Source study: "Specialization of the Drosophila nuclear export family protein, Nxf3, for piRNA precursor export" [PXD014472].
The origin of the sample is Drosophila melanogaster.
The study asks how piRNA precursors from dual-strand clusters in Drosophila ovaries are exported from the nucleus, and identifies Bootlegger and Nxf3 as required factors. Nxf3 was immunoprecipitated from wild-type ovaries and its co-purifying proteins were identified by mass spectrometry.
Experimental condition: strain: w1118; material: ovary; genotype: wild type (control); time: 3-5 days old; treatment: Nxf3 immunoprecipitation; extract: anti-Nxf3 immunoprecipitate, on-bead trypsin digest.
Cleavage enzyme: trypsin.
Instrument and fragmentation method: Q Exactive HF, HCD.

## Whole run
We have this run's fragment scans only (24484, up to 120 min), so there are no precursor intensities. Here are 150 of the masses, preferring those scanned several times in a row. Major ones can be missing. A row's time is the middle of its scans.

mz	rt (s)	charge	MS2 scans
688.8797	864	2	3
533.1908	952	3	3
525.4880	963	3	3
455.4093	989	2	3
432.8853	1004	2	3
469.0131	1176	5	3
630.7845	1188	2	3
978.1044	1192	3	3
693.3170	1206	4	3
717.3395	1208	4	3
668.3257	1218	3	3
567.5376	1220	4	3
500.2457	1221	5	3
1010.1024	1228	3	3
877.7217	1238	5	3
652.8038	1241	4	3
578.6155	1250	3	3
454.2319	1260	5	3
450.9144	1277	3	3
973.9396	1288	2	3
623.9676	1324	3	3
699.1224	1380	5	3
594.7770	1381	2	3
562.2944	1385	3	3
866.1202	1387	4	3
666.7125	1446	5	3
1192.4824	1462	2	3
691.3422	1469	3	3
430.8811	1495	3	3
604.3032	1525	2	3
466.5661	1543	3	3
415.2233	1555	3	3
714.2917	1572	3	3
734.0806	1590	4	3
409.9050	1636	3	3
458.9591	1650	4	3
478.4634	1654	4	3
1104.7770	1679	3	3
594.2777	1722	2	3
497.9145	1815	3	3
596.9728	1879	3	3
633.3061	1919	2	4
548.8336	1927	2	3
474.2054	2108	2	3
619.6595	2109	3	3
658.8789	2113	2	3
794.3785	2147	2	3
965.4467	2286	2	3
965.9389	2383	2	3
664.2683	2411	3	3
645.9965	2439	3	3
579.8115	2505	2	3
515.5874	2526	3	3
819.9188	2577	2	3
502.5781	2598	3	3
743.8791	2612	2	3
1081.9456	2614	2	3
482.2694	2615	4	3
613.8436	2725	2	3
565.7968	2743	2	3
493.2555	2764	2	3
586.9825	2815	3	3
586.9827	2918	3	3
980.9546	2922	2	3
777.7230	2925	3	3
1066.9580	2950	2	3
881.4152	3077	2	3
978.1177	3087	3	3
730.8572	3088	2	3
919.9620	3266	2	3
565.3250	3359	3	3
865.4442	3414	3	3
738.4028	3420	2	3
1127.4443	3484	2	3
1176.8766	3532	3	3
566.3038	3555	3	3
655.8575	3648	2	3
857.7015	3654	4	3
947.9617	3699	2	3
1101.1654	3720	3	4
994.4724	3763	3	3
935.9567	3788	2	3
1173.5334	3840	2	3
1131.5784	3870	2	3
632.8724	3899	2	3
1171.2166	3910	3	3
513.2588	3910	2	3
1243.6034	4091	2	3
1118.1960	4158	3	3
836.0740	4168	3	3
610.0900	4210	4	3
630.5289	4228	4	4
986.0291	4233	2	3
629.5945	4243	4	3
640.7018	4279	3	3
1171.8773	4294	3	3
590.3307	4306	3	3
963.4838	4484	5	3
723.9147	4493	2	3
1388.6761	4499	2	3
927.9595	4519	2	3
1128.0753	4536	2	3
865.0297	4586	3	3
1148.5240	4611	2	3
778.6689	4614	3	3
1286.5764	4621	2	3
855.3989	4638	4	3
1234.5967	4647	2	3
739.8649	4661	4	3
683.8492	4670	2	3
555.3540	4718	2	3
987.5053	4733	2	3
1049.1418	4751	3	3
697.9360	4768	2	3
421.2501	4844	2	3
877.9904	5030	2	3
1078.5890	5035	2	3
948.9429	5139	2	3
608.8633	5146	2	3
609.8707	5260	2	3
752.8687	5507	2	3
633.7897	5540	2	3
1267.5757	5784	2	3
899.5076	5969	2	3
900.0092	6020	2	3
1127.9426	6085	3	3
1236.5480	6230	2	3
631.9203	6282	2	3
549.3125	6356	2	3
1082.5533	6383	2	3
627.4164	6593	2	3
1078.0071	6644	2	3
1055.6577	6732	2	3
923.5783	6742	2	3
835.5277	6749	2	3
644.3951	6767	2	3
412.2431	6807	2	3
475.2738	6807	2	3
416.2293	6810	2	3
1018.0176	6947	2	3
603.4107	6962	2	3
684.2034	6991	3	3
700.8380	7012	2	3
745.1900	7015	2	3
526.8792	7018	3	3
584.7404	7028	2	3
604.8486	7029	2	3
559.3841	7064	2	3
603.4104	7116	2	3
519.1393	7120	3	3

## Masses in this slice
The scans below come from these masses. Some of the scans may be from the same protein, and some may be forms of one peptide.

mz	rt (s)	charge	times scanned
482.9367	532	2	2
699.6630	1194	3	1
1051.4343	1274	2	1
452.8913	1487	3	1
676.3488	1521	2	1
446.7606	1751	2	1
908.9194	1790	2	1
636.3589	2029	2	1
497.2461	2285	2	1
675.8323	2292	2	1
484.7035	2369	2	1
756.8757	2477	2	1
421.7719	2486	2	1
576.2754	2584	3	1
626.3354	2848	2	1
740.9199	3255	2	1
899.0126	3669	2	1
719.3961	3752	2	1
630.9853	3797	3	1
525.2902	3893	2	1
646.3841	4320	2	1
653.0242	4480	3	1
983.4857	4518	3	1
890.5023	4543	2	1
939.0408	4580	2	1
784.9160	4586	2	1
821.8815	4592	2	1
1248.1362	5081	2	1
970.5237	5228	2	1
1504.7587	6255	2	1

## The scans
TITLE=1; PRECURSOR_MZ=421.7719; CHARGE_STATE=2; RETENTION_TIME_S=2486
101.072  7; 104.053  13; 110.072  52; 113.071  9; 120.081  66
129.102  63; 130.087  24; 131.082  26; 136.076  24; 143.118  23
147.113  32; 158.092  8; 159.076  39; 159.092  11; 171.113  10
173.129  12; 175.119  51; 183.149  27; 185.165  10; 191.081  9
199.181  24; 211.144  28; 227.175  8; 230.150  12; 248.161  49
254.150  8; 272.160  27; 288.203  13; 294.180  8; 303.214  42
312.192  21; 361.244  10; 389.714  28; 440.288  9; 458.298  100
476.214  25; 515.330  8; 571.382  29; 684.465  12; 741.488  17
Identified fragments:
| m/z | ion |
|---|---|
| 129.102 | y1-H2O |
| 130.087 | y1-NH3 |
| 131.082 | a2 |
| 147.113 | y1 |
| 159.076 | b2 |
| 230.150 | y2-H2O |
| 248.161 | y2 |
| 254.150 | b3-H2O |
| 272.160 | b3 |
| 294.180 | PLT-H2O internal |
| 312.192 | PLT internal |
| 361.244 | y3 |
| 440.288 | y4-H2O |
| 458.298 | y4 |
| 571.382 | y5 |
| 684.465 | y6 |
| 741.488 | y7 |
Call: TGLLPLTK (confidence 99%)
From: Protein hu-li tai shao (hts, Q02645)

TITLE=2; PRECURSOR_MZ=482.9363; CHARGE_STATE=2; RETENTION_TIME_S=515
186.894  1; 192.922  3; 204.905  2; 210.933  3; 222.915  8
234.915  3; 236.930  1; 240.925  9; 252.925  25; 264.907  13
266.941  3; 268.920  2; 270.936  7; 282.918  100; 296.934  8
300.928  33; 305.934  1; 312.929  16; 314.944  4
Identified fragments: none
Call: no confident match

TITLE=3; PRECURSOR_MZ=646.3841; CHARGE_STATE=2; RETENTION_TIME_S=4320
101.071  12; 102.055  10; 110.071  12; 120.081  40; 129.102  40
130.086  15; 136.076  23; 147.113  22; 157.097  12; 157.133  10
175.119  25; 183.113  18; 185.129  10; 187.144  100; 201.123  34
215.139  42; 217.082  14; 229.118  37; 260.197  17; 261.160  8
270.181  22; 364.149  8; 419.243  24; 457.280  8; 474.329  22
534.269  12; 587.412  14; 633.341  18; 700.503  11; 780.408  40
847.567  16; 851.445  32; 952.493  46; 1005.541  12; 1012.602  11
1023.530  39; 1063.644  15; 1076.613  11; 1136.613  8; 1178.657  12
Identified fragments:
| m/z | ion |
|---|---|
| 102.055 | immonium E |
| 120.081 | immonium F |
| 129.102 | y1-H2O |
| 130.086 | y1-NH3 |
| 147.113 | y1 |
| 201.123 | a2 |
| 229.118 | b2 |
| 260.197 | y2 |
| 364.149 | SEF internal |
| 474.329 | y4 |
| 587.412 | y5 |
| 700.503 | y6 |
| 847.567 | y7 |
| 1063.644 | y9 |
| 1178.657 | y10 |
Call: IDSEFLITLIK (confidence 99%)
From: BcDNA.GH11023 (Nulp1, Q9Y109)

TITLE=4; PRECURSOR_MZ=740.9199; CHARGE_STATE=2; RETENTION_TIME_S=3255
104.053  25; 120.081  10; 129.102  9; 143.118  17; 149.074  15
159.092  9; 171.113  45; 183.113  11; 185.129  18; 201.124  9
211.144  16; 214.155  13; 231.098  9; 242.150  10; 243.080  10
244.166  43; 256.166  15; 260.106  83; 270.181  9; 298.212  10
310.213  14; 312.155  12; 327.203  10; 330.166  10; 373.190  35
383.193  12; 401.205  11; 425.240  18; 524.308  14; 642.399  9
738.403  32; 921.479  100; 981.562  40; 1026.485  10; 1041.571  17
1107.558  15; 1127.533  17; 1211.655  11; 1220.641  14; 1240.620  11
Identified fragments:
| m/z | ion |
|---|---|
| 129.102 | y1-H2O |
| 143.118 | a2 |
| 171.113 | b2 |
| 244.166 | y2 |
| 270.181 | b3 |
| 310.213 | PLV internal |
| 312.155 | VDP internal |
| 330.166 | VTE internal |
| 401.205 | AVTE internal |
| 425.240 | PLVD internal |
| 524.308 | PLVDV internal |
| 981.562 | y9 |
| 1211.655 | y11 |
Call: VAVTEPLVDVVDPK (confidence 90%)
From: type I protein arginine methyltransferase (Art1, Q9VGW7)
Likely interfering peptide: MQLWPGYQTSIR/2 at m/z 740.37, with b2 260.106, b3 373.190, y8 921.479, y9 1107.558, y10 1220.641

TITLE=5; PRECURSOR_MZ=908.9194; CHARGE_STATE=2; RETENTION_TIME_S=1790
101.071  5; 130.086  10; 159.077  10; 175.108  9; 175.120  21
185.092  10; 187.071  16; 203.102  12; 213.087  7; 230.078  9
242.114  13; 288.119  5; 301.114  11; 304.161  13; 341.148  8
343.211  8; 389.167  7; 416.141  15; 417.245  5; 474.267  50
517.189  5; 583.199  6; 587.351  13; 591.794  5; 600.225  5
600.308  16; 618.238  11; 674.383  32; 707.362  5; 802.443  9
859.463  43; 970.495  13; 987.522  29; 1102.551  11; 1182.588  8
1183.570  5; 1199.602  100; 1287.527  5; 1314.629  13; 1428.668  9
Identified fragments:
| m/z | ion |
|---|---|
| 101.071 | immonium Q |
| 159.077 | TG internal |
| 175.108 | a2 |
| 175.120 | y1 |
| 185.092 | b2-H2O |
| 187.071 | GE internal |
| 203.102 | b2 |
| 213.087 | DP internal |
| 230.078 | ND internal |
| 242.114 | b3-H2O |
| 288.119 | TGE internal |
| 301.114 | GEN internal |
| 304.161 | y2 |
| 341.148 | PDQ internal |
| 389.167 | b4 |
| 416.141 | GEND internal |
| 417.245 | y3 |
| 474.267 | y4 |
| 587.351 | y5 |
| 591.794 | y11-NH3(2+) |
| 600.225 | b6-H2O |
| 600.308 | y11(2+) |
| 618.238 | b6 |
| 674.383 | y6 |
| 802.443 | y7 |
| 859.463 | y8 |
| 970.495 | y9-NH3 |
| 987.522 | y9 |
| 1102.551 | y10 |
| 1199.602 | y11 |
| 1314.629 | y12 |
| 1428.668 | y13 |
Call: TTGENDPDQGQSIGLER (confidence 99%)
From: Nucleolar complex protein 3 (Noc3, Q9VI82)

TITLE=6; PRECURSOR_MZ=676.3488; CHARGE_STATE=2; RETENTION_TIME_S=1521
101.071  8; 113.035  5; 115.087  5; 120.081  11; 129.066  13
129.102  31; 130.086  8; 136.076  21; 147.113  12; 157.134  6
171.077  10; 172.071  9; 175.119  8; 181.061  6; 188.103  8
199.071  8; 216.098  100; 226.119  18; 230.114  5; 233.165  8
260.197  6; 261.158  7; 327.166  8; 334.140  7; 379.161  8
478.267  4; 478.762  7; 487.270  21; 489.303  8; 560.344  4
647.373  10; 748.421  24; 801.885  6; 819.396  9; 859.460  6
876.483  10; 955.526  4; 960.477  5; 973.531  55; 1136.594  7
Identified fragments:
| m/z | ion |
|---|---|
| 101.071 | immonium Q |
| 129.102 | y1-H2O |
| 130.086 | y1-NH3 |
| 136.076 | immonium Y |
| 147.113 | y1 |
| 188.103 | a2 |
| 199.071 | b2-NH3 |
| 216.098 | b2 |
| 226.119 | PQ internal |
| 230.114 | QT internal |
| 260.197 | y2 |
| 327.166 | PQT internal |
| 379.161 | b3 |
| 478.267 | y9-H2O(2+) |
| 478.762 | y9-NH3(2+) |
| 487.270 | y9(2+) |
| 489.303 | y4 |
| 560.344 | y5 |
| 647.373 | y6 |
| 748.421 | y7 |
| 859.460 | y8-NH3 |
| 876.483 | y8 |
| 955.526 | y9-H2O |
| 973.531 | y9 |
| 1136.594 | y10 |
Call: TNYPQTSATQLK (confidence 99%)
From: Poly(A) RNA polymerase gld-2 homolog B (wisp, Q9VYS4)

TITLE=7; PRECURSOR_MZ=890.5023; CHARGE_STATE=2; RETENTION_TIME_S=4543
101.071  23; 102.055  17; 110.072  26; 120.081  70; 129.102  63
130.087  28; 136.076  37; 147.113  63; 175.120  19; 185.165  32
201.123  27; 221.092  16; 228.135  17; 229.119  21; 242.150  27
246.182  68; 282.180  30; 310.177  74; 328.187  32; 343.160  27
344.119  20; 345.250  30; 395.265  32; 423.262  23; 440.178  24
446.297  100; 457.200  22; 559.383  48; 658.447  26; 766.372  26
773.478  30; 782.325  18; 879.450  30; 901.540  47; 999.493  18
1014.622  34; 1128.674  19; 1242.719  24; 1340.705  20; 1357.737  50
Identified fragments:
| m/z | ion |
|---|---|
| 101.071 | immonium Q |
| 129.102 | y1-H2O |
| 130.087 | y1-NH3 |
| 147.113 | y1 |
| 201.123 | TV internal |
| 228.135 | NL internal |
| 229.119 | ID internal |
| 242.150 | LQ internal |
| 246.182 | y2 |
| 282.180 | a3 |
| 310.177 | b3 |
| 328.187 | VID internal |
| 343.160 | IDN internal |
| 344.119 | DNN internal |
| 345.250 | y3 |
| 395.265 | a4 |
| 423.262 | b4 |
| 446.297 | y4 |
| 559.383 | y5 |
| 658.447 | y6 |
| 766.372 | b7 |
| 773.478 | y7 |
| 879.450 | b8 |
| 901.540 | y8 |
| 1014.622 | y9 |
| 1128.674 | y10 |
| 1242.719 | y11 |
| 1340.705 | y12-NH3 |
| 1357.737 | y12 |
Call: [Gln->pyro-Glu]-QVVIDNNLQDVITVVK (confidence 99%)
From: type I protein arginine methyltransferase (Art1, Q9VGW7)

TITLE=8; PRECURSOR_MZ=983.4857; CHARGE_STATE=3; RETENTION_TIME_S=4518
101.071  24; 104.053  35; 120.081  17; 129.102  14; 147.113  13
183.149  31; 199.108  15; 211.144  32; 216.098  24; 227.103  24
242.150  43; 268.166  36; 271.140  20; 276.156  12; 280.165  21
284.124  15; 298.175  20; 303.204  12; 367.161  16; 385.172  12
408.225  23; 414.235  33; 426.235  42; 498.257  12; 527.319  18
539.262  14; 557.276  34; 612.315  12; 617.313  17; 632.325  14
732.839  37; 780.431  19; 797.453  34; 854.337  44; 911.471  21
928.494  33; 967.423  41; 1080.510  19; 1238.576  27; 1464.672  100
Identified fragments: none
Call: no reliable match

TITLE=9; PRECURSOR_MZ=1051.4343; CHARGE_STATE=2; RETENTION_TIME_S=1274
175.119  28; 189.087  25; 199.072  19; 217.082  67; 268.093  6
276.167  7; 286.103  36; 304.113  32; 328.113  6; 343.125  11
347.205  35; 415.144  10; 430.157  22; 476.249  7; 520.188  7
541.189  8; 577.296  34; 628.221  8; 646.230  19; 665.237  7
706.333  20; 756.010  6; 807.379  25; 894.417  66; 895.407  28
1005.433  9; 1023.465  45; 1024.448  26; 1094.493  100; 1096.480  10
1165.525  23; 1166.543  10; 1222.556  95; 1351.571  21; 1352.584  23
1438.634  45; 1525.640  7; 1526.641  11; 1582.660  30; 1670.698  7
Identified fragments:
| m/z | ion |
|---|---|
| 175.119 | y1 |
| 189.087 | a2 |
| 199.072 | b2-H2O |
| 217.082 | b2 |
| 276.167 | y2 |
| 286.103 | b3-H2O |
| 304.113 | b3 |
| 347.205 | y3 |
| 415.144 | b4-H2O |
| 476.249 | y4 |
| 520.188 | b5 |
| 577.296 | y5 |
| 646.230 | b7-H2O |
| 706.333 | y6 |
| 807.379 | y7 |
| 894.417 | y8 |
| 1005.433 | y9-H2O |
| 1023.465 | y9 |
| 1094.493 | y10 |
| 1165.525 | y11 |
| 1222.556 | y12 |
| 1351.571 | y13 |
| 1352.584 | y13 iso1 |
| 1438.634 | y14 |
| 1525.640 | y15 |
| 1526.641 | y15 iso1 |
| 1582.660 | y16 |
Call: SESESGSSEGAAESTETEATR (confidence 99%)
From: Poly(A) RNA polymerase gld-2 homolog B (wisp, Q9VYS4)

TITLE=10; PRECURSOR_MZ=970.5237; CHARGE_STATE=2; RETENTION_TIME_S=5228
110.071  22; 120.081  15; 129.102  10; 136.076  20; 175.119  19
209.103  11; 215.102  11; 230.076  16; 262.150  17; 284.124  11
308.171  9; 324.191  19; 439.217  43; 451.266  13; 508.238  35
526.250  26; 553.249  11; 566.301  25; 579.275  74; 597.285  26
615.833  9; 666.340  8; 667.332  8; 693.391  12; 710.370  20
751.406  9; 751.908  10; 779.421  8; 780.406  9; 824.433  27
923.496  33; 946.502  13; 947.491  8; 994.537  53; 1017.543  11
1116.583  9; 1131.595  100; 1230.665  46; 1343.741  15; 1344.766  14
Identified fragments:
| m/z | ion |
|---|---|
| 110.071 | immonium H |
| 136.076 | immonium Y |
| 175.119 | y1 |
| 209.103 | HA internal |
| 215.102 | VD internal |
| 308.171 | VHA internal |
| 324.191 | b3 |
| 439.217 | b4 |
| 451.266 | y3 |
| 508.238 | b5-H2O |
| 526.250 | b5 |
| 566.301 | y9(2+) |
| 579.275 | b6-H2O |
| 597.285 | b6 |
| 615.833 | y10(2+) |
| 693.391 | y5 |
| 710.370 | b7 |
| 751.406 | y13(2+) |
| 751.908 | y13(2+) iso1 |
| 824.433 | y6 |
| 923.496 | y7 |
| 946.502 | b9 |
| 994.537 | y8 |
| 1017.543 | b10 |
| 1131.595 | y9 |
| 1230.665 | y10 |
| 1343.741 | y11 |
Call: [Gln->pyro-Glu]-QLVDSALVHAVMLEYLR (confidence 99%)
From: Protein penguin (peng, O61345)

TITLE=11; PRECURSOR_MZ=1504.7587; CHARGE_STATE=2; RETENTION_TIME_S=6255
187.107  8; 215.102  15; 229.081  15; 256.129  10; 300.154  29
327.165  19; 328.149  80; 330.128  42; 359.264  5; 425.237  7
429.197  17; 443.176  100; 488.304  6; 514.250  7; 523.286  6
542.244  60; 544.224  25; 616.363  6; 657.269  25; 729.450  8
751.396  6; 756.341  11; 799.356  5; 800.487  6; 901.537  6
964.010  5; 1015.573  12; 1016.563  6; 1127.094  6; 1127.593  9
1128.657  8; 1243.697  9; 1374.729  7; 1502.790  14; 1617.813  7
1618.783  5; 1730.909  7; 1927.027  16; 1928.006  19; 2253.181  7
Identified fragments:
| m/z | ion |
|---|---|
| 187.107 | DV-CO internal |
| 215.102 | DV internal |
| 229.081 | b2 |
| 256.129 | PSA internal |
| 300.154 | a3 |
| 327.165 | PSAA internal |
| 328.149 | b3 |
| 330.128 | DVD internal |
| 359.264 | y3 |
| 425.237 | PVLD internal |
| 429.197 | DVDV internal |
| 443.176 | b4 |
| 488.304 | y4 |
| 514.250 | a5 |
| 523.286 | PSAAPV internal |
| 542.244 | b5 |
| 616.363 | y5 |
| 657.269 | b6 |
| 729.450 | y6 |
| 756.341 | b7 |
| 800.487 | y7 |
| 901.537 | y8 |
| 964.010 | y18(2+) |
| 1015.573 | y9 |
| 1127.094 | y22(2+) |
| 1127.593 | y22(2+) iso1 |
| 1128.657 | y10 |
| 1243.697 | y11 |
| 1374.729 | y12 |
| 1502.790 | y14 |
| 1617.813 | y15 |
| 1730.909 | y16 |
| 1927.027 | y18 |
| 2253.181 | y22 |
Call: [Acetyl]-ADVDVDVPSAAPVLDGAMDINTALQEVLK (confidence 99%)
From: Small ribosomal subunit protein eS12 (RpS12, P80455)

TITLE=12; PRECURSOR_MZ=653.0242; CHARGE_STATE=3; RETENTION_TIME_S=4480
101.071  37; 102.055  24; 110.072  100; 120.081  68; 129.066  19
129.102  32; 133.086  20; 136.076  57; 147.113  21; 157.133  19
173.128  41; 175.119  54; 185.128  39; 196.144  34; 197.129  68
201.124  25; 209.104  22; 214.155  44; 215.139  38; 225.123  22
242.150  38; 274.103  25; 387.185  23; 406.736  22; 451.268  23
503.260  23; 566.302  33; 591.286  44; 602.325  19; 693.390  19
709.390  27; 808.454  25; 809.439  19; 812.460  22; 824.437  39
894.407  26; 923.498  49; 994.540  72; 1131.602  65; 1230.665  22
Compared with scan 10, this peptide measures about 17.02 Da heavier. Shared peaks include scan 10's y3, y5, y6, y7, y8, y9, y9(2+) and y10.
Identified fragments:
| m/z | ion |
|---|---|
| 101.071 | a1 |
| 102.055 | immonium E |
| 110.072 | immonium H |
| 136.076 | immonium Y |
| 157.133 | AL-CO internal |
| 175.119 | y1 |
| 185.128 | AL internal |
| 209.104 | HA internal |
| 214.155 | a2 |
| 225.123 | b2-NH3 |
| 242.150 | b2 |
| 274.103 | DSA internal |
| 387.185 | DSAL internal |
| 451.268 | y3 |
| 566.302 | y9(2+) |
| 693.390 | y5 |
| 709.390 | b7-H2O |
| 808.454 | b8-H2O |
| 809.439 | b8-NH3 |
| 824.437 | y6 |
| 923.498 | y7 |
| 994.540 | y8 |
| 1131.602 | y9 |
| 1230.665 | y10 |
Call: QLVDSALVHAVMLEYLR (confidence 99%)
From: Protein penguin (peng, O61345)

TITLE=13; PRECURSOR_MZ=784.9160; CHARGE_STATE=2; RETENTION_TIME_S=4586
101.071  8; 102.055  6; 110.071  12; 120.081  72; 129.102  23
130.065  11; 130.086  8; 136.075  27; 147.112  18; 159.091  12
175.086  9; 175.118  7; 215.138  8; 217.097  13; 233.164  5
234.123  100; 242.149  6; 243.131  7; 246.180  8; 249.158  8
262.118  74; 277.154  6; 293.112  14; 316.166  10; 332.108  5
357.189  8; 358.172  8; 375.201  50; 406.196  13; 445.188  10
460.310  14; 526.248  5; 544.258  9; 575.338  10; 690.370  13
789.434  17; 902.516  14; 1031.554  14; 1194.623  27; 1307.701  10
Identified fragments:
| m/z | ion |
|---|---|
| 102.055 | immonium E |
| 120.081 | immonium F |
| 129.102 | y1-H2O |
| 130.086 | y1-NH3 |
| 136.075 | immonium Y |
| 147.112 | y1 |
| 215.138 | TL internal |
| 234.123 | a2 |
| 243.131 | EL internal |
| 246.180 | y2 |
| 249.158 | IY-CO internal |
| 262.118 | b2 |
| 277.154 | IY internal |
| 293.112 | YE internal |
| 332.108 | DDT internal |
| 357.189 | b3-H2O |
| 358.172 | b3-NH3 |
| 375.201 | b3 |
| 406.196 | IYE internal |
| 445.188 | DDTL internal |
| 460.310 | y4 |
| 575.338 | y5 |
| 690.370 | y6 |
| 789.434 | y7 |
| 902.516 | y8 |
| 1031.554 | y9 |
| 1194.623 | y10 |
| 1307.701 | y11 |
Call: NFIYELVDDTLVK (confidence 99%)
From: Large ribosomal subunit protein bL9m (mRpL9, Q9VF89)

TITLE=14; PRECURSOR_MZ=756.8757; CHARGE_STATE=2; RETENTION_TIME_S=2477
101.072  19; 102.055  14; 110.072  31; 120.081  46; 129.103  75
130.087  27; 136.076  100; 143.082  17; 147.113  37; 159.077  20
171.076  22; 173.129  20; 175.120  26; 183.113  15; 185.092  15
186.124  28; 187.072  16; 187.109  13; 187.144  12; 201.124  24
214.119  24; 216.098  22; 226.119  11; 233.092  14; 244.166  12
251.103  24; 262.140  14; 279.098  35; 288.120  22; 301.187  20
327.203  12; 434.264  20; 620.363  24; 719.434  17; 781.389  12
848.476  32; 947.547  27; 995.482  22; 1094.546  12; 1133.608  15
Identified fragments:
| m/z | ion |
|---|---|
| 102.055 | immonium E |
| 129.103 | y1-H2O |
| 130.087 | y1-NH3 |
| 136.076 | immonium Y |
| 147.113 | y1 |
| 251.103 | a2 |
| 279.098 | b2 |
| 288.120 | TGE internal |
| 434.264 | y4 |
| 620.363 | y6 |
| 719.434 | y7 |
| 848.476 | y8 |
| 947.547 | y9 |
| 1133.608 | y11 |
Call: YDTGEVEVSVTSVK (confidence 99%)
From: Aspartyl-tRNA synthetase, mitochondrial, isoform D (AspRS-m, M9PDL2)

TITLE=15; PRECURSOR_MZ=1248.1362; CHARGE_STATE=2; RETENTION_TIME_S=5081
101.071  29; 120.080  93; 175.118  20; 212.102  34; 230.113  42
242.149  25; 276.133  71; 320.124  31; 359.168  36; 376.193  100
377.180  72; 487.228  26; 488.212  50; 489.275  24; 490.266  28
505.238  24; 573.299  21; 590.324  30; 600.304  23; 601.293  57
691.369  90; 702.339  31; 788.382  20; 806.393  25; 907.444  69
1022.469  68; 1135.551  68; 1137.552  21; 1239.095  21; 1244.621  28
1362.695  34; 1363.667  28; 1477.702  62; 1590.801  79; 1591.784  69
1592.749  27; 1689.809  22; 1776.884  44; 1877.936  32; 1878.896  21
Identified fragments:
| m/z | ion |
|---|---|
| 101.071 | a1 |
| 120.080 | immonium F |
| 175.118 | y1 |
| 212.102 | b2-H2O |
| 230.113 | b2 |
| 242.149 | QL internal |
| 276.133 | FQ internal |
| 359.168 | b3-H2O |
| 376.193 | y4 |
| 377.180 | b3 |
| 487.228 | b4-H2O |
| 488.212 | b4-NH3 |
| 489.275 | y5 |
| 490.266 | TFQL internal |
| 505.238 | b4 |
| 573.299 | y6-NH3 |
| 590.324 | y6 |
| 601.293 | b5-NH3 |
| 691.369 | y7 |
| 702.339 | b6-NH3 |
| 788.382 | b7-H2O |
| 806.393 | b7 |
| 907.444 | y9 |
| 1022.469 | y10 |
| 1135.551 | y11 |
| 1477.702 | y14 |
| 1590.801 | y15 |
| 1776.884 | y17 |
| 1877.936 | y18 |
Call: QTFQLTSVLDNLLDTDTTIGSGR (confidence 99%)
From: Nucleolar complex protein 3 (Noc3, Q9VI82)

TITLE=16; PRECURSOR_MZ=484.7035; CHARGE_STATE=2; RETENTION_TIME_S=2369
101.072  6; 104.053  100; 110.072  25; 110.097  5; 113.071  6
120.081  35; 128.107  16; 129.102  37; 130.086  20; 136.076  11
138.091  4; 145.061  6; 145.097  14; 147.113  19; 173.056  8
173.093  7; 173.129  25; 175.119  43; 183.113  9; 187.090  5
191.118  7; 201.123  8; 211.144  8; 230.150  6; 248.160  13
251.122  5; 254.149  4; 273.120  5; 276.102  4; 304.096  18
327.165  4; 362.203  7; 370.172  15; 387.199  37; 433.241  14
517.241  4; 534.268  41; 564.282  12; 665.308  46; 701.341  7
Identified fragments:
| m/z | ion |
|---|---|
| 104.053 | immonium M |
| 120.081 | immonium F |
| 145.061 | a2 |
| 173.056 | b2 |
| 175.119 | y1 |
| 273.120 | y2-NH3 |
| 276.102 | a3 |
| 304.096 | b3 |
| 370.172 | y3-NH3 |
| 387.199 | y3 |
| 517.241 | y4-NH3 |
| 534.268 | y4 |
| 665.308 | y5 |
Call: DGMMFPDR (confidence 99%)
From: type I protein arginine methyltransferase (Art1, Q9VGW7)

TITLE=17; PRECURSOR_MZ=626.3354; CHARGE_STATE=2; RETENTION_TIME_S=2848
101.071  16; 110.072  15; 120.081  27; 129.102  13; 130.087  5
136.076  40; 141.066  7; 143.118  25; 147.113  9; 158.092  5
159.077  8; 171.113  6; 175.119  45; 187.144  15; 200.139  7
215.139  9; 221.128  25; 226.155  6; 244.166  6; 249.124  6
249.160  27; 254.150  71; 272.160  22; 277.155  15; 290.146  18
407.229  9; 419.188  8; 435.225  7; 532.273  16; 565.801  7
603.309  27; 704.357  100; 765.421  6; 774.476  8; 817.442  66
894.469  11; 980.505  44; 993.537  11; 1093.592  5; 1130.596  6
Identified fragments:
| m/z | ion |
|---|---|
| 136.076 | immonium Y |
| 141.066 | b2-H2O |
| 158.092 | y1-NH3 |
| 159.077 | b2 |
| 175.119 | y1 |
| 187.144 | TL-CO internal |
| 215.139 | TL internal |
| 244.166 | a3 |
| 249.160 | LY-CO internal |
| 254.150 | b3-H2O |
| 272.160 | b3 |
| 277.155 | LY internal |
| 290.146 | y2 |
| 407.229 | a4 |
| 419.188 | y3 |
| 435.225 | b4 |
| 532.273 | y4 |
| 603.309 | y5 |
| 704.357 | y6 |
| 817.442 | y7 |
| 980.505 | y8 |
| 1093.592 | y9 |
Call: GTLYITAIEDR (confidence 99%)
From: type I protein arginine methyltransferase (Art1, Q9VGW7)

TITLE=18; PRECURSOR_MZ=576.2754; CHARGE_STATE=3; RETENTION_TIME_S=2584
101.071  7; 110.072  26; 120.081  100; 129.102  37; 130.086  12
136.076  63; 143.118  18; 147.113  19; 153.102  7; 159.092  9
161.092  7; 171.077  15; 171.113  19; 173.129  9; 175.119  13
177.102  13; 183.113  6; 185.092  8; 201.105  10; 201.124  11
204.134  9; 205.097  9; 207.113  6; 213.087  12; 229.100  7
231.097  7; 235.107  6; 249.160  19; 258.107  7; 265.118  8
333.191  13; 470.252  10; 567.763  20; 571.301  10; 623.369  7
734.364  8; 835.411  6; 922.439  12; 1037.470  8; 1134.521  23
Identified fragments:
| m/z | ion |
|---|---|
| 110.072 | immonium H |
| 120.081 | immonium F |
| 129.102 | y1-H2O |
| 130.086 | y1-NH3 |
| 136.076 | immonium Y |
| 143.118 | a2 |
| 147.113 | y1 |
| 153.102 | b2-H2O |
| 159.092 | immonium W |
| 171.113 | b2 |
| 177.102 | GF-CO internal |
| 185.092 | SP internal |
| 205.097 | GF internal |
| 207.113 | FS-CO internal |
| 213.087 | PD internal |
| 235.107 | FS internal |
| 265.118 | TY internal |
| 333.191 | y2 |
| 470.252 | y3 |
| 567.763 | y9(2+) |
| 571.301 | y4 |
| 734.364 | y5 |
| 835.411 | y6 |
| 922.439 | y7 |
| 1037.470 | y8 |
| 1134.521 | y9 |
Call: LGFSTSPDSTYTHWK (confidence 99%)
From: type I protein arginine methyltransferase (Art1, Q9VGW7)

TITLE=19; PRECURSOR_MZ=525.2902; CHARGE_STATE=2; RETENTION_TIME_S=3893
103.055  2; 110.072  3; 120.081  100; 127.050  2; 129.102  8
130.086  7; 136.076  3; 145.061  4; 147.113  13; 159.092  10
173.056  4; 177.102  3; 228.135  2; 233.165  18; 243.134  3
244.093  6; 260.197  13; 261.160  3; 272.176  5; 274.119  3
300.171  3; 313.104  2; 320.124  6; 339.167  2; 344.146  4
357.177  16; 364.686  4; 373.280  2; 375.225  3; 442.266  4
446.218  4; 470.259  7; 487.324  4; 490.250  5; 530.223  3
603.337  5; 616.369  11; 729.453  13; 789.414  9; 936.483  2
Identified fragments:
| m/z | ion |
|---|---|
| 120.081 | immonium F |
| 129.102 | y1-H2O |
| 130.086 | y1-NH3 |
| 147.113 | y1 |
| 159.092 | immonium W |
| 233.165 | a2 |
| 260.197 | y2 |
| 261.160 | b2 |
| 272.176 | WI-CO internal |
| 300.171 | WI internal |
| 344.146 | IDD internal |
| 375.225 | y3 |
| 490.250 | y4 |
| 530.223 | WIDD internal |
| 603.337 | y5 |
| 789.414 | y6 |
| 936.483 | y7 |
Call: LFWIDDLK (confidence 99%)
From: Protein cueball (cue, Q95RU0)

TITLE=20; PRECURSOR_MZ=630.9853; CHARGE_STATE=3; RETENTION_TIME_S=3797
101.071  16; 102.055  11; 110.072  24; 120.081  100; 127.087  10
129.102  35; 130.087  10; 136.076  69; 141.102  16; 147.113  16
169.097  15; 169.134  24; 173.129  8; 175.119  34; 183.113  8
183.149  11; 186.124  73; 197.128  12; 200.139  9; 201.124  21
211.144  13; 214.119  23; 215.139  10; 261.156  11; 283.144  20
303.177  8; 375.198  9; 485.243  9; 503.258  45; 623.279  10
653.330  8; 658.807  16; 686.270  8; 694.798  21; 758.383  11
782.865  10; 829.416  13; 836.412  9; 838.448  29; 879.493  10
Identified fragments:
| m/z | ion |
|---|---|
| 102.055 | immonium E |
| 110.072 | immonium H |
| 120.081 | immonium F |
| 129.102 | y1-H2O |
| 130.087 | y1-NH3 |
| 147.113 | y1 |
| 186.124 | a2 |
| 214.119 | b2 |
| 261.156 | y2 |
| 375.198 | y3 |
| 782.865 | y13(2+) |
Call: NVISSDFEHFLNLNNK (confidence 90%)
From: Cullin 3, isoform F (Cul3, Q8IP45)

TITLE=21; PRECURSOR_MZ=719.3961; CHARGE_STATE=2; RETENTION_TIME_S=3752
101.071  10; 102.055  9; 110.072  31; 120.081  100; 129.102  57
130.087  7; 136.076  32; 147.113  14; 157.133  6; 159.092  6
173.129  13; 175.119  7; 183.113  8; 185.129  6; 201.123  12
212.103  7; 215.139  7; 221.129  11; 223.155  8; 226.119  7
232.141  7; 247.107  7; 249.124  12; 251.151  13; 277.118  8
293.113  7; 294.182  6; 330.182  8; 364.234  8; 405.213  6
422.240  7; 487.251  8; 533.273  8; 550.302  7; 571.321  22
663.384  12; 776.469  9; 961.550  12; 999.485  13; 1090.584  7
Identified fragments:
| m/z | ion |
|---|---|
| 101.071 | immonium Q |
| 102.055 | immonium E |
| 120.081 | immonium F |
| 129.102 | y1-H2O |
| 130.087 | y1-NH3 |
| 147.113 | y1 |
| 157.133 | AL-CO internal |
| 173.129 | a2 |
| 183.113 | b2-H2O |
| 185.129 | AL internal |
| 201.123 | b2 |
| 221.129 | TF-CO internal |
| 249.124 | TF internal |
| 277.118 | FE internal |
| 294.182 | y2 |
| 330.182 | b3-H2O |
| 405.213 | y3-NH3 |
| 422.240 | y3 |
| 533.273 | y4-NH3 |
| 550.302 | y4 |
| 663.384 | y5 |
| 776.469 | y6 |
| 961.550 | y8 |
| 1090.584 | y9 |
Call: VTFENALLQQFK (confidence 99%)
From: Nucleolar complex protein 3 (Noc3, Q9VI82)

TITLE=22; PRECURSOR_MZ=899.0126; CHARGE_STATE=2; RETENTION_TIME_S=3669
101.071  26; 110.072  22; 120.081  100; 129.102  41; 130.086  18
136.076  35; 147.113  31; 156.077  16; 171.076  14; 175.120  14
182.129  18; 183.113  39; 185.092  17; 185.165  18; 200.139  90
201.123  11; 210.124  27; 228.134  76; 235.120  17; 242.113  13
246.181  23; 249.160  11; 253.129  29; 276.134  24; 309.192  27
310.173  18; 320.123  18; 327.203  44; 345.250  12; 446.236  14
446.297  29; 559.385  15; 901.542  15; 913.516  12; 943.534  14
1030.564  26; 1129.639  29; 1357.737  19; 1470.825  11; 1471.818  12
Relative to scan 7, this peptide measures about 17.02 Da heavier. The peaks in common include scan 7's y1, y2, y3, y4, y5, y8 and y12. Shifted by that mass: that scan's b3 to 327.203.
Identified fragments:
| m/z | ion |
|---|---|
| 101.071 | a1 |
| 129.102 | y1-H2O |
| 130.086 | y1-NH3 |
| 147.113 | y1 |
| 183.113 | TV-H2O internal |
| 200.139 | a2 |
| 201.123 | TV internal |
| 210.124 | b2-H2O |
| 228.134 | b2 |
| 246.181 | y2 |
| 309.192 | b3-H2O |
| 310.173 | b3-NH3 |
| 327.203 | b3 |
| 345.250 | y3 |
| 446.297 | y4 |
| 559.385 | y5 |
| 901.542 | y8 |
| 1357.737 | y12 |
| 1470.825 | y13 |
| 1471.818 | y13 iso1 |
Call: QVVIDNNLQDVITVVK (confidence 99%)
From: type I protein arginine methyltransferase (Art1, Q9VGW7)

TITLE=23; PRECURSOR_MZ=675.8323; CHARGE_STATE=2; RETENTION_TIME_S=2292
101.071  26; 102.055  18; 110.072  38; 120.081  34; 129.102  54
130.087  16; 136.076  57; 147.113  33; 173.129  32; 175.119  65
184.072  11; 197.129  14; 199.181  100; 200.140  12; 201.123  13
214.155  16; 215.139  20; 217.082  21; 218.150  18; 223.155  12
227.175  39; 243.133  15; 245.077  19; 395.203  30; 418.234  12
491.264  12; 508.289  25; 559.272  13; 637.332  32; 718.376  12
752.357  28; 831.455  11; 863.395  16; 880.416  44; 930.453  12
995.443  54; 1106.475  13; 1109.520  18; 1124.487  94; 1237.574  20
Identified fragments:
| m/z | ion |
|---|---|
| 101.071 | immonium Q |
| 102.055 | immonium E |
| 136.076 | immonium Y |
| 175.119 | y1 |
| 199.181 | a2 |
| 215.139 | LE-CO internal |
| 217.082 | ED-CO internal |
| 227.175 | b2 |
| 243.133 | LE internal |
| 245.077 | ED internal |
| 395.203 | y3 |
| 491.264 | y4-NH3 |
| 508.289 | y4 |
| 637.332 | y5 |
| 752.357 | y6 |
| 863.395 | y7-NH3 |
| 880.416 | y7 |
| 995.443 | y8 |
| 1106.475 | y9-H2O |
| 1124.487 | y9 |
| 1237.574 | y10 |
Call: ILEDQDELGYR (confidence 99%)
From: Nucleolar complex protein 3 (Noc3, Q9VI82)

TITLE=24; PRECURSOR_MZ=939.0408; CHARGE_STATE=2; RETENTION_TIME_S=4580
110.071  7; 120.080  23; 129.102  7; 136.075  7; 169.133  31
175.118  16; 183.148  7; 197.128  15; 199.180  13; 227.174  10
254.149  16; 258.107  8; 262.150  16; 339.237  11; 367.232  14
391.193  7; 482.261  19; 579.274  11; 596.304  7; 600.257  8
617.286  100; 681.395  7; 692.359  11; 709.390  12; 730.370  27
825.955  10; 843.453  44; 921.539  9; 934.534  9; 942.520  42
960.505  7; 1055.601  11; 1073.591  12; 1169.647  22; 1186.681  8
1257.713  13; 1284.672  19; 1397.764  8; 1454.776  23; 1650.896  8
Identified fragments:
| m/z | ion |
|---|---|
| 169.133 | PV-CO internal |
| 175.118 | y1 |
| 197.128 | PV internal |
| 199.180 | a2 |
| 227.174 | b2 |
| 254.149 | PVG internal |
| 262.150 | y2 |
| 367.232 | LPVG internal |
| 391.193 | y3 |
| 482.261 | PVGLD internal |
| 596.304 | PVGLDN internal |
| 600.257 | y5-NH3 |
| 617.286 | y5 |
| 730.370 | y6 |
| 825.955 | y15(2+) |
| 843.453 | y7 |
| 942.520 | y8 |
| 1055.601 | y9 |
| 1169.647 | y10 |
| 1284.672 | y11 |
| 1397.764 | y12 |
| 1454.776 | y13 |
| 1650.896 | y15 |
Call: LLPVGLDNLVLIPEESR (confidence 99%)
From: Protein hu-li tai shao (hts, Q02645)
Likely interfering peptide: TATFSIAILQQIDTSIR/2 at m/z 939.53, with b7 692.359, y8 960.505, y9 1073.591, y10 1186.681, y11 1257.713

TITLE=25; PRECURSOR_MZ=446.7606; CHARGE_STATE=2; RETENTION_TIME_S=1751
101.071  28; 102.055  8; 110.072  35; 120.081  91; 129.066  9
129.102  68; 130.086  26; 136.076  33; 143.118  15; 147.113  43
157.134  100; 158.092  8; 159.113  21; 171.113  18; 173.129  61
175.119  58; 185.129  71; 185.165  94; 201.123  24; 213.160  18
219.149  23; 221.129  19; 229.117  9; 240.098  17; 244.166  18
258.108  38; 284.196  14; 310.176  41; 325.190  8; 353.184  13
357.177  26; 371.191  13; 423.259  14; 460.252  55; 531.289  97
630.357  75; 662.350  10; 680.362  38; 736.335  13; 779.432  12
Identified fragments:
| m/z | ion |
|---|---|
| 101.071 | immonium Q |
| 102.055 | immonium E |
| 129.102 | y1-H2O |
| 130.086 | y1-NH3 |
| 136.076 | immonium Y |
| 147.113 | y1 |
| 185.165 | a2 |
| 213.160 | b2 |
| 310.176 | y2 |
| 353.184 | EQI-H2O internal |
| 357.177 | VEQ internal |
| 371.191 | EQI internal |
| 423.259 | y3 |
| 662.350 | y5-H2O |
| 680.362 | y5 |
| 779.432 | y6 |
Call: LVEQIYK (confidence 99%)
From: Protein penguin (peng, O61345)

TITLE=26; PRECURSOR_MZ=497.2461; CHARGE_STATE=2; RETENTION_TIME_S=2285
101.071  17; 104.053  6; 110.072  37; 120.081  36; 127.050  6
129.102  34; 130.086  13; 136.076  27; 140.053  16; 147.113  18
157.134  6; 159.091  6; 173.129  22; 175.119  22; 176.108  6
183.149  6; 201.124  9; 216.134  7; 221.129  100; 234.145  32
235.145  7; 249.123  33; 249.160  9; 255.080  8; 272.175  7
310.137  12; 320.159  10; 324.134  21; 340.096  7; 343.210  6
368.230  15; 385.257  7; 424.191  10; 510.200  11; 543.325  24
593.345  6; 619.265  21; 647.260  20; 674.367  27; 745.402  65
Identified fragments: none
Call: no peptide assigned

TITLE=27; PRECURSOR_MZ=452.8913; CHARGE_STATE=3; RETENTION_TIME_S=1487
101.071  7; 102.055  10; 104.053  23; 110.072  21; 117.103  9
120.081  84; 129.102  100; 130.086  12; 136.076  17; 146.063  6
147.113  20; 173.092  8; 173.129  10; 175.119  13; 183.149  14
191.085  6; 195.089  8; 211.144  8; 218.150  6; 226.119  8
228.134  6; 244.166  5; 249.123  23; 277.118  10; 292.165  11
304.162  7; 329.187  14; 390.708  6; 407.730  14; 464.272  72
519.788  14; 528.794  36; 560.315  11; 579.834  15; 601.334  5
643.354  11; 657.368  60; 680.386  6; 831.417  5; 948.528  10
Identified fragments:
| m/z | ion |
|---|---|
| 101.071 | immonium Q |
| 102.055 | immonium E |
| 104.053 | immonium M |
| 110.072 | immonium H |
| 129.102 | y1-H2O |
| 130.086 | y1-NH3 |
| 147.113 | y1 |
| 191.085 | a2 |
| 218.150 | y2 |
| 831.417 | y8 |
Call: MSIGHEAN[Deamidated]GQLAK (confidence 60%); alternatively other (confidence 40%)
From: Ribonucleoside-diphosphate reductase subunit M2 (RnrS, P48592), if the peptide is right

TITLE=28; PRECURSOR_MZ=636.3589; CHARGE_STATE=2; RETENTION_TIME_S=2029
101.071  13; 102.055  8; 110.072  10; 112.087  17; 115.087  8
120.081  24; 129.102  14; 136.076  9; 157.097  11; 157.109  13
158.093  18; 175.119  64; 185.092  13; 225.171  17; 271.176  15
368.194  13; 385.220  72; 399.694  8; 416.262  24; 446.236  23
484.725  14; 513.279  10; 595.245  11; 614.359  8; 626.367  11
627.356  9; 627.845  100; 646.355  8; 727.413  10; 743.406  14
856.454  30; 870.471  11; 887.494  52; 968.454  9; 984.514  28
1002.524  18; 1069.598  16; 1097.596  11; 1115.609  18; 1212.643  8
Identified fragments:
| m/z | ion |
|---|---|
| 101.071 | immonium Q |
| 112.087 | immonium R-NH3 |
| 157.109 | y1-H2O |
| 158.093 | y1-NH3 |
| 175.119 | y1 |
| 368.194 | b3-NH3 |
| 385.220 | b3 |
| 513.279 | b4 |
| 626.367 | b5 |
| 627.356 | precursor-H2O(2+) |
| 627.845 | precursor-NH3(2+) |
| 646.355 | y5 |
| 870.471 | y7-NH3 |
| 887.494 | y7 |
| 984.514 | y8-H2O |
| 1002.524 | y8 |
| 1069.598 | a9 |
| 1097.596 | b9 |
| 1115.609 | y9 |
Call: RIDQIIN[Deamidated]RSR (confidence 25%); alternatively REVAVTPGSSLR (confidence 20%); alternatively RIQDIINR[Deamidated]SR (confidence 20%); alternatively other (confidence 35%)

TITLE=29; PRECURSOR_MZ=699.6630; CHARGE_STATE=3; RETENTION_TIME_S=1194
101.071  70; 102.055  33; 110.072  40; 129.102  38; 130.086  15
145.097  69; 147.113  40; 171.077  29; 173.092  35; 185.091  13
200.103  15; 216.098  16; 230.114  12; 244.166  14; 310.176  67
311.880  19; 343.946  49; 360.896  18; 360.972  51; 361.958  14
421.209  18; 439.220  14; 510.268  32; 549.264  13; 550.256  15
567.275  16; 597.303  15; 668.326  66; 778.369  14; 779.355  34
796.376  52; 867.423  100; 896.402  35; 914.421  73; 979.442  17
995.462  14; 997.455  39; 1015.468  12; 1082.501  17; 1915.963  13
Identified fragments:
| m/z | ion |
|---|---|
| 101.071 | immonium Q |
| 102.055 | immonium E |
| 110.072 | immonium H |
| 129.102 | y1-H2O |
| 130.086 | y1-NH3 |
| 145.097 | a2 |
| 147.113 | y1 |
| 173.092 | b2 |
| 200.103 | QA internal |
| 216.098 | SQ internal |
| 230.114 | QT internal |
| 310.176 | y2 |
| 421.209 | y3-H2O |
| 439.220 | y3 |
| 510.268 | b5 |
| 549.264 | y4-H2O |
| 550.256 | y4-NH3 |
| 567.275 | y4 |
| 597.303 | b6 |
| 668.326 | y5 |
| 778.369 | y6-H2O |
| 779.355 | y6-NH3 |
| 796.376 | y6 |
| 867.423 | y7 |
| 896.402 | b9-H2O |
| 914.421 | b9 |
| 995.462 | y8 |
| 997.455 | b10-H2O |
| 1015.468 | b10 |
| 1082.501 | y9 |
Call: TASLHSSTETSQAQTQEYK (confidence 99%)
From: Telo2 interacting protein 1 (Tti1, Q9VH80)

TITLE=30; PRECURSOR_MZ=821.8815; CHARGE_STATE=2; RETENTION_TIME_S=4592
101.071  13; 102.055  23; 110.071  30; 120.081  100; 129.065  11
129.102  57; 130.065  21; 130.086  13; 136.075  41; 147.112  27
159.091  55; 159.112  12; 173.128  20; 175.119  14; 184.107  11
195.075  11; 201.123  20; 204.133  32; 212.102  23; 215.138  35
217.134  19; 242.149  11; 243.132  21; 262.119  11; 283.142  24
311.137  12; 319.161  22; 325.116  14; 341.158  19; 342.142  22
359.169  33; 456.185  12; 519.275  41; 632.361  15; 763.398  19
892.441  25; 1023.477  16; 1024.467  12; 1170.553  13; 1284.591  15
Identified fragments:
| m/z | ion |
|---|---|
| 102.055 | immonium E |
| 120.081 | immonium F |
| 129.102 | y1-H2O |
| 130.086 | y1-NH3 |
| 147.112 | y1 |
| 173.128 | IS-CO internal |
| 184.107 | a2 |
| 195.075 | b2-NH3 |
| 201.123 | IS internal |
| 204.133 | y2 |
| 212.102 | b2 |
| 262.119 | FN internal |
| 319.161 | y3 |
| 341.158 | b3-H2O |
| 342.142 | b3-NH3 |
| 359.169 | b3 |
| 456.185 | b4-NH3 |
| 519.275 | y5 |
| 632.361 | y6 |
| 763.398 | y7 |
| 892.441 | y8 |
| 1023.477 | y9 |
| 1170.553 | y10 |
| 1284.591 | y11 |
Call: NPFNFMEMISLDGK (confidence 99%)
From: Ribonucleoside-diphosphate reductase subunit M2 (RnrS, P48592)

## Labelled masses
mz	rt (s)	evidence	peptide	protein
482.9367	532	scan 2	not assigned	-
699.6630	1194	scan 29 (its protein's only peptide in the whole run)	TASLHSSTETSQAQTQEYK	Tti1 (rests on one peptide)
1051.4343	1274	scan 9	SESESGSSEGAAESTETEATR	wisp
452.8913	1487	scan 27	MSIGHEAN[Deamidated]GQLAK (uncertain)	RnrS, if the peptide is right
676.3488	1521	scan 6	TNYPQTSATQLK	wisp
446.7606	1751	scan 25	LVEQIYK	peng
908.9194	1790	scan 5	TTGENDPDQGQSIGLER	Noc3
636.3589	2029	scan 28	RIDQIIN[Deamidated]RSR (only a guess)	-
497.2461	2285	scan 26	not assigned	-
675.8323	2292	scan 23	ILEDQDELGYR	Noc3
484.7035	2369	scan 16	DGMMFPDR	Art1
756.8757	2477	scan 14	YDTGEVEVSVTSVK	AspRS-m
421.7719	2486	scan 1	TGLLPLTK	hts
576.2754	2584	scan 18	LGFSTSPDSTYTHWK	Art1
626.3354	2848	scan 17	GTLYITAIEDR	Art1
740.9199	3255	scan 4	VAVTEPLVDVVDPK	Art1
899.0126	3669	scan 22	QVVIDNNLQDVITVVK	Art1
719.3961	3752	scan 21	VTFENALLQQFK	Noc3
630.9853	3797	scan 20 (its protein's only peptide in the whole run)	NVISSDFEHFLNLNNK	Cul3 (rests on one peptide)
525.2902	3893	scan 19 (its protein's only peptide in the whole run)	LFWIDDLK	cue (rests on one peptide)
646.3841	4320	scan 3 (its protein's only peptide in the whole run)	IDSEFLITLIK	Nulp1 (rests on one peptide)
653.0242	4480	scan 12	QLVDSALVHAVMLEYLR	peng
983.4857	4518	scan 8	not assigned	-
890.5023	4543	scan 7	[Gln->pyro-Glu]-QVVIDNNLQDVITVVK	Art1
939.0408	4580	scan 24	LLPVGLDNLVLIPEESR	hts
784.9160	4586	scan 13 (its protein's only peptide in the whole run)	NFIYELVDDTLVK	mRpL9 (rests on one peptide)
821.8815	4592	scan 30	NPFNFMEMISLDGK	RnrS
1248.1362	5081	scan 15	QTFQLTSVLDNLLDTDTTIGSGR	Noc3
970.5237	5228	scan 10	[Gln->pyro-Glu]-QLVDSALVHAVMLEYLR	peng
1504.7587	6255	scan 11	[Acetyl]-ADVDVDVPSAAPVLDGAMDINTALQEVLK	RpS12

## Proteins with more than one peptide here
- Scans 1 and 24: 2 peptides of Protein hu-li tai shao (hts, Q02645). These scans cover residues 227-234 and 304-320 of its 1156 residues.
- Scans 4, 7, 16, 17, 18 and 22: 5 peptides of type I protein arginine methyltransferase (Art1, Q9VGW7). These scans cover residues 131-146, 193-211, 235-248 and 304-318 of its 376 residues.
- Scans 5, 15, 21 and 23: 4 peptides of Nucleolar complex protein 3 (Noc3, Q9VI82). These scans cover residues 115-131, 317-328, 561-571 and 669-691 of its 822 residues.
- Scans 6 and 9: 2 peptides of Poly(A) RNA polymerase gld-2 homolog B (wisp, Q9VYS4). These scans cover residues 271-291 and 340-351 of its 1373 residues.
- Scans 10, 12 and 25: 2 peptides of Protein penguin (peng, O61345). These scans cover residues 158-164 and 321-337 of its 737 residues.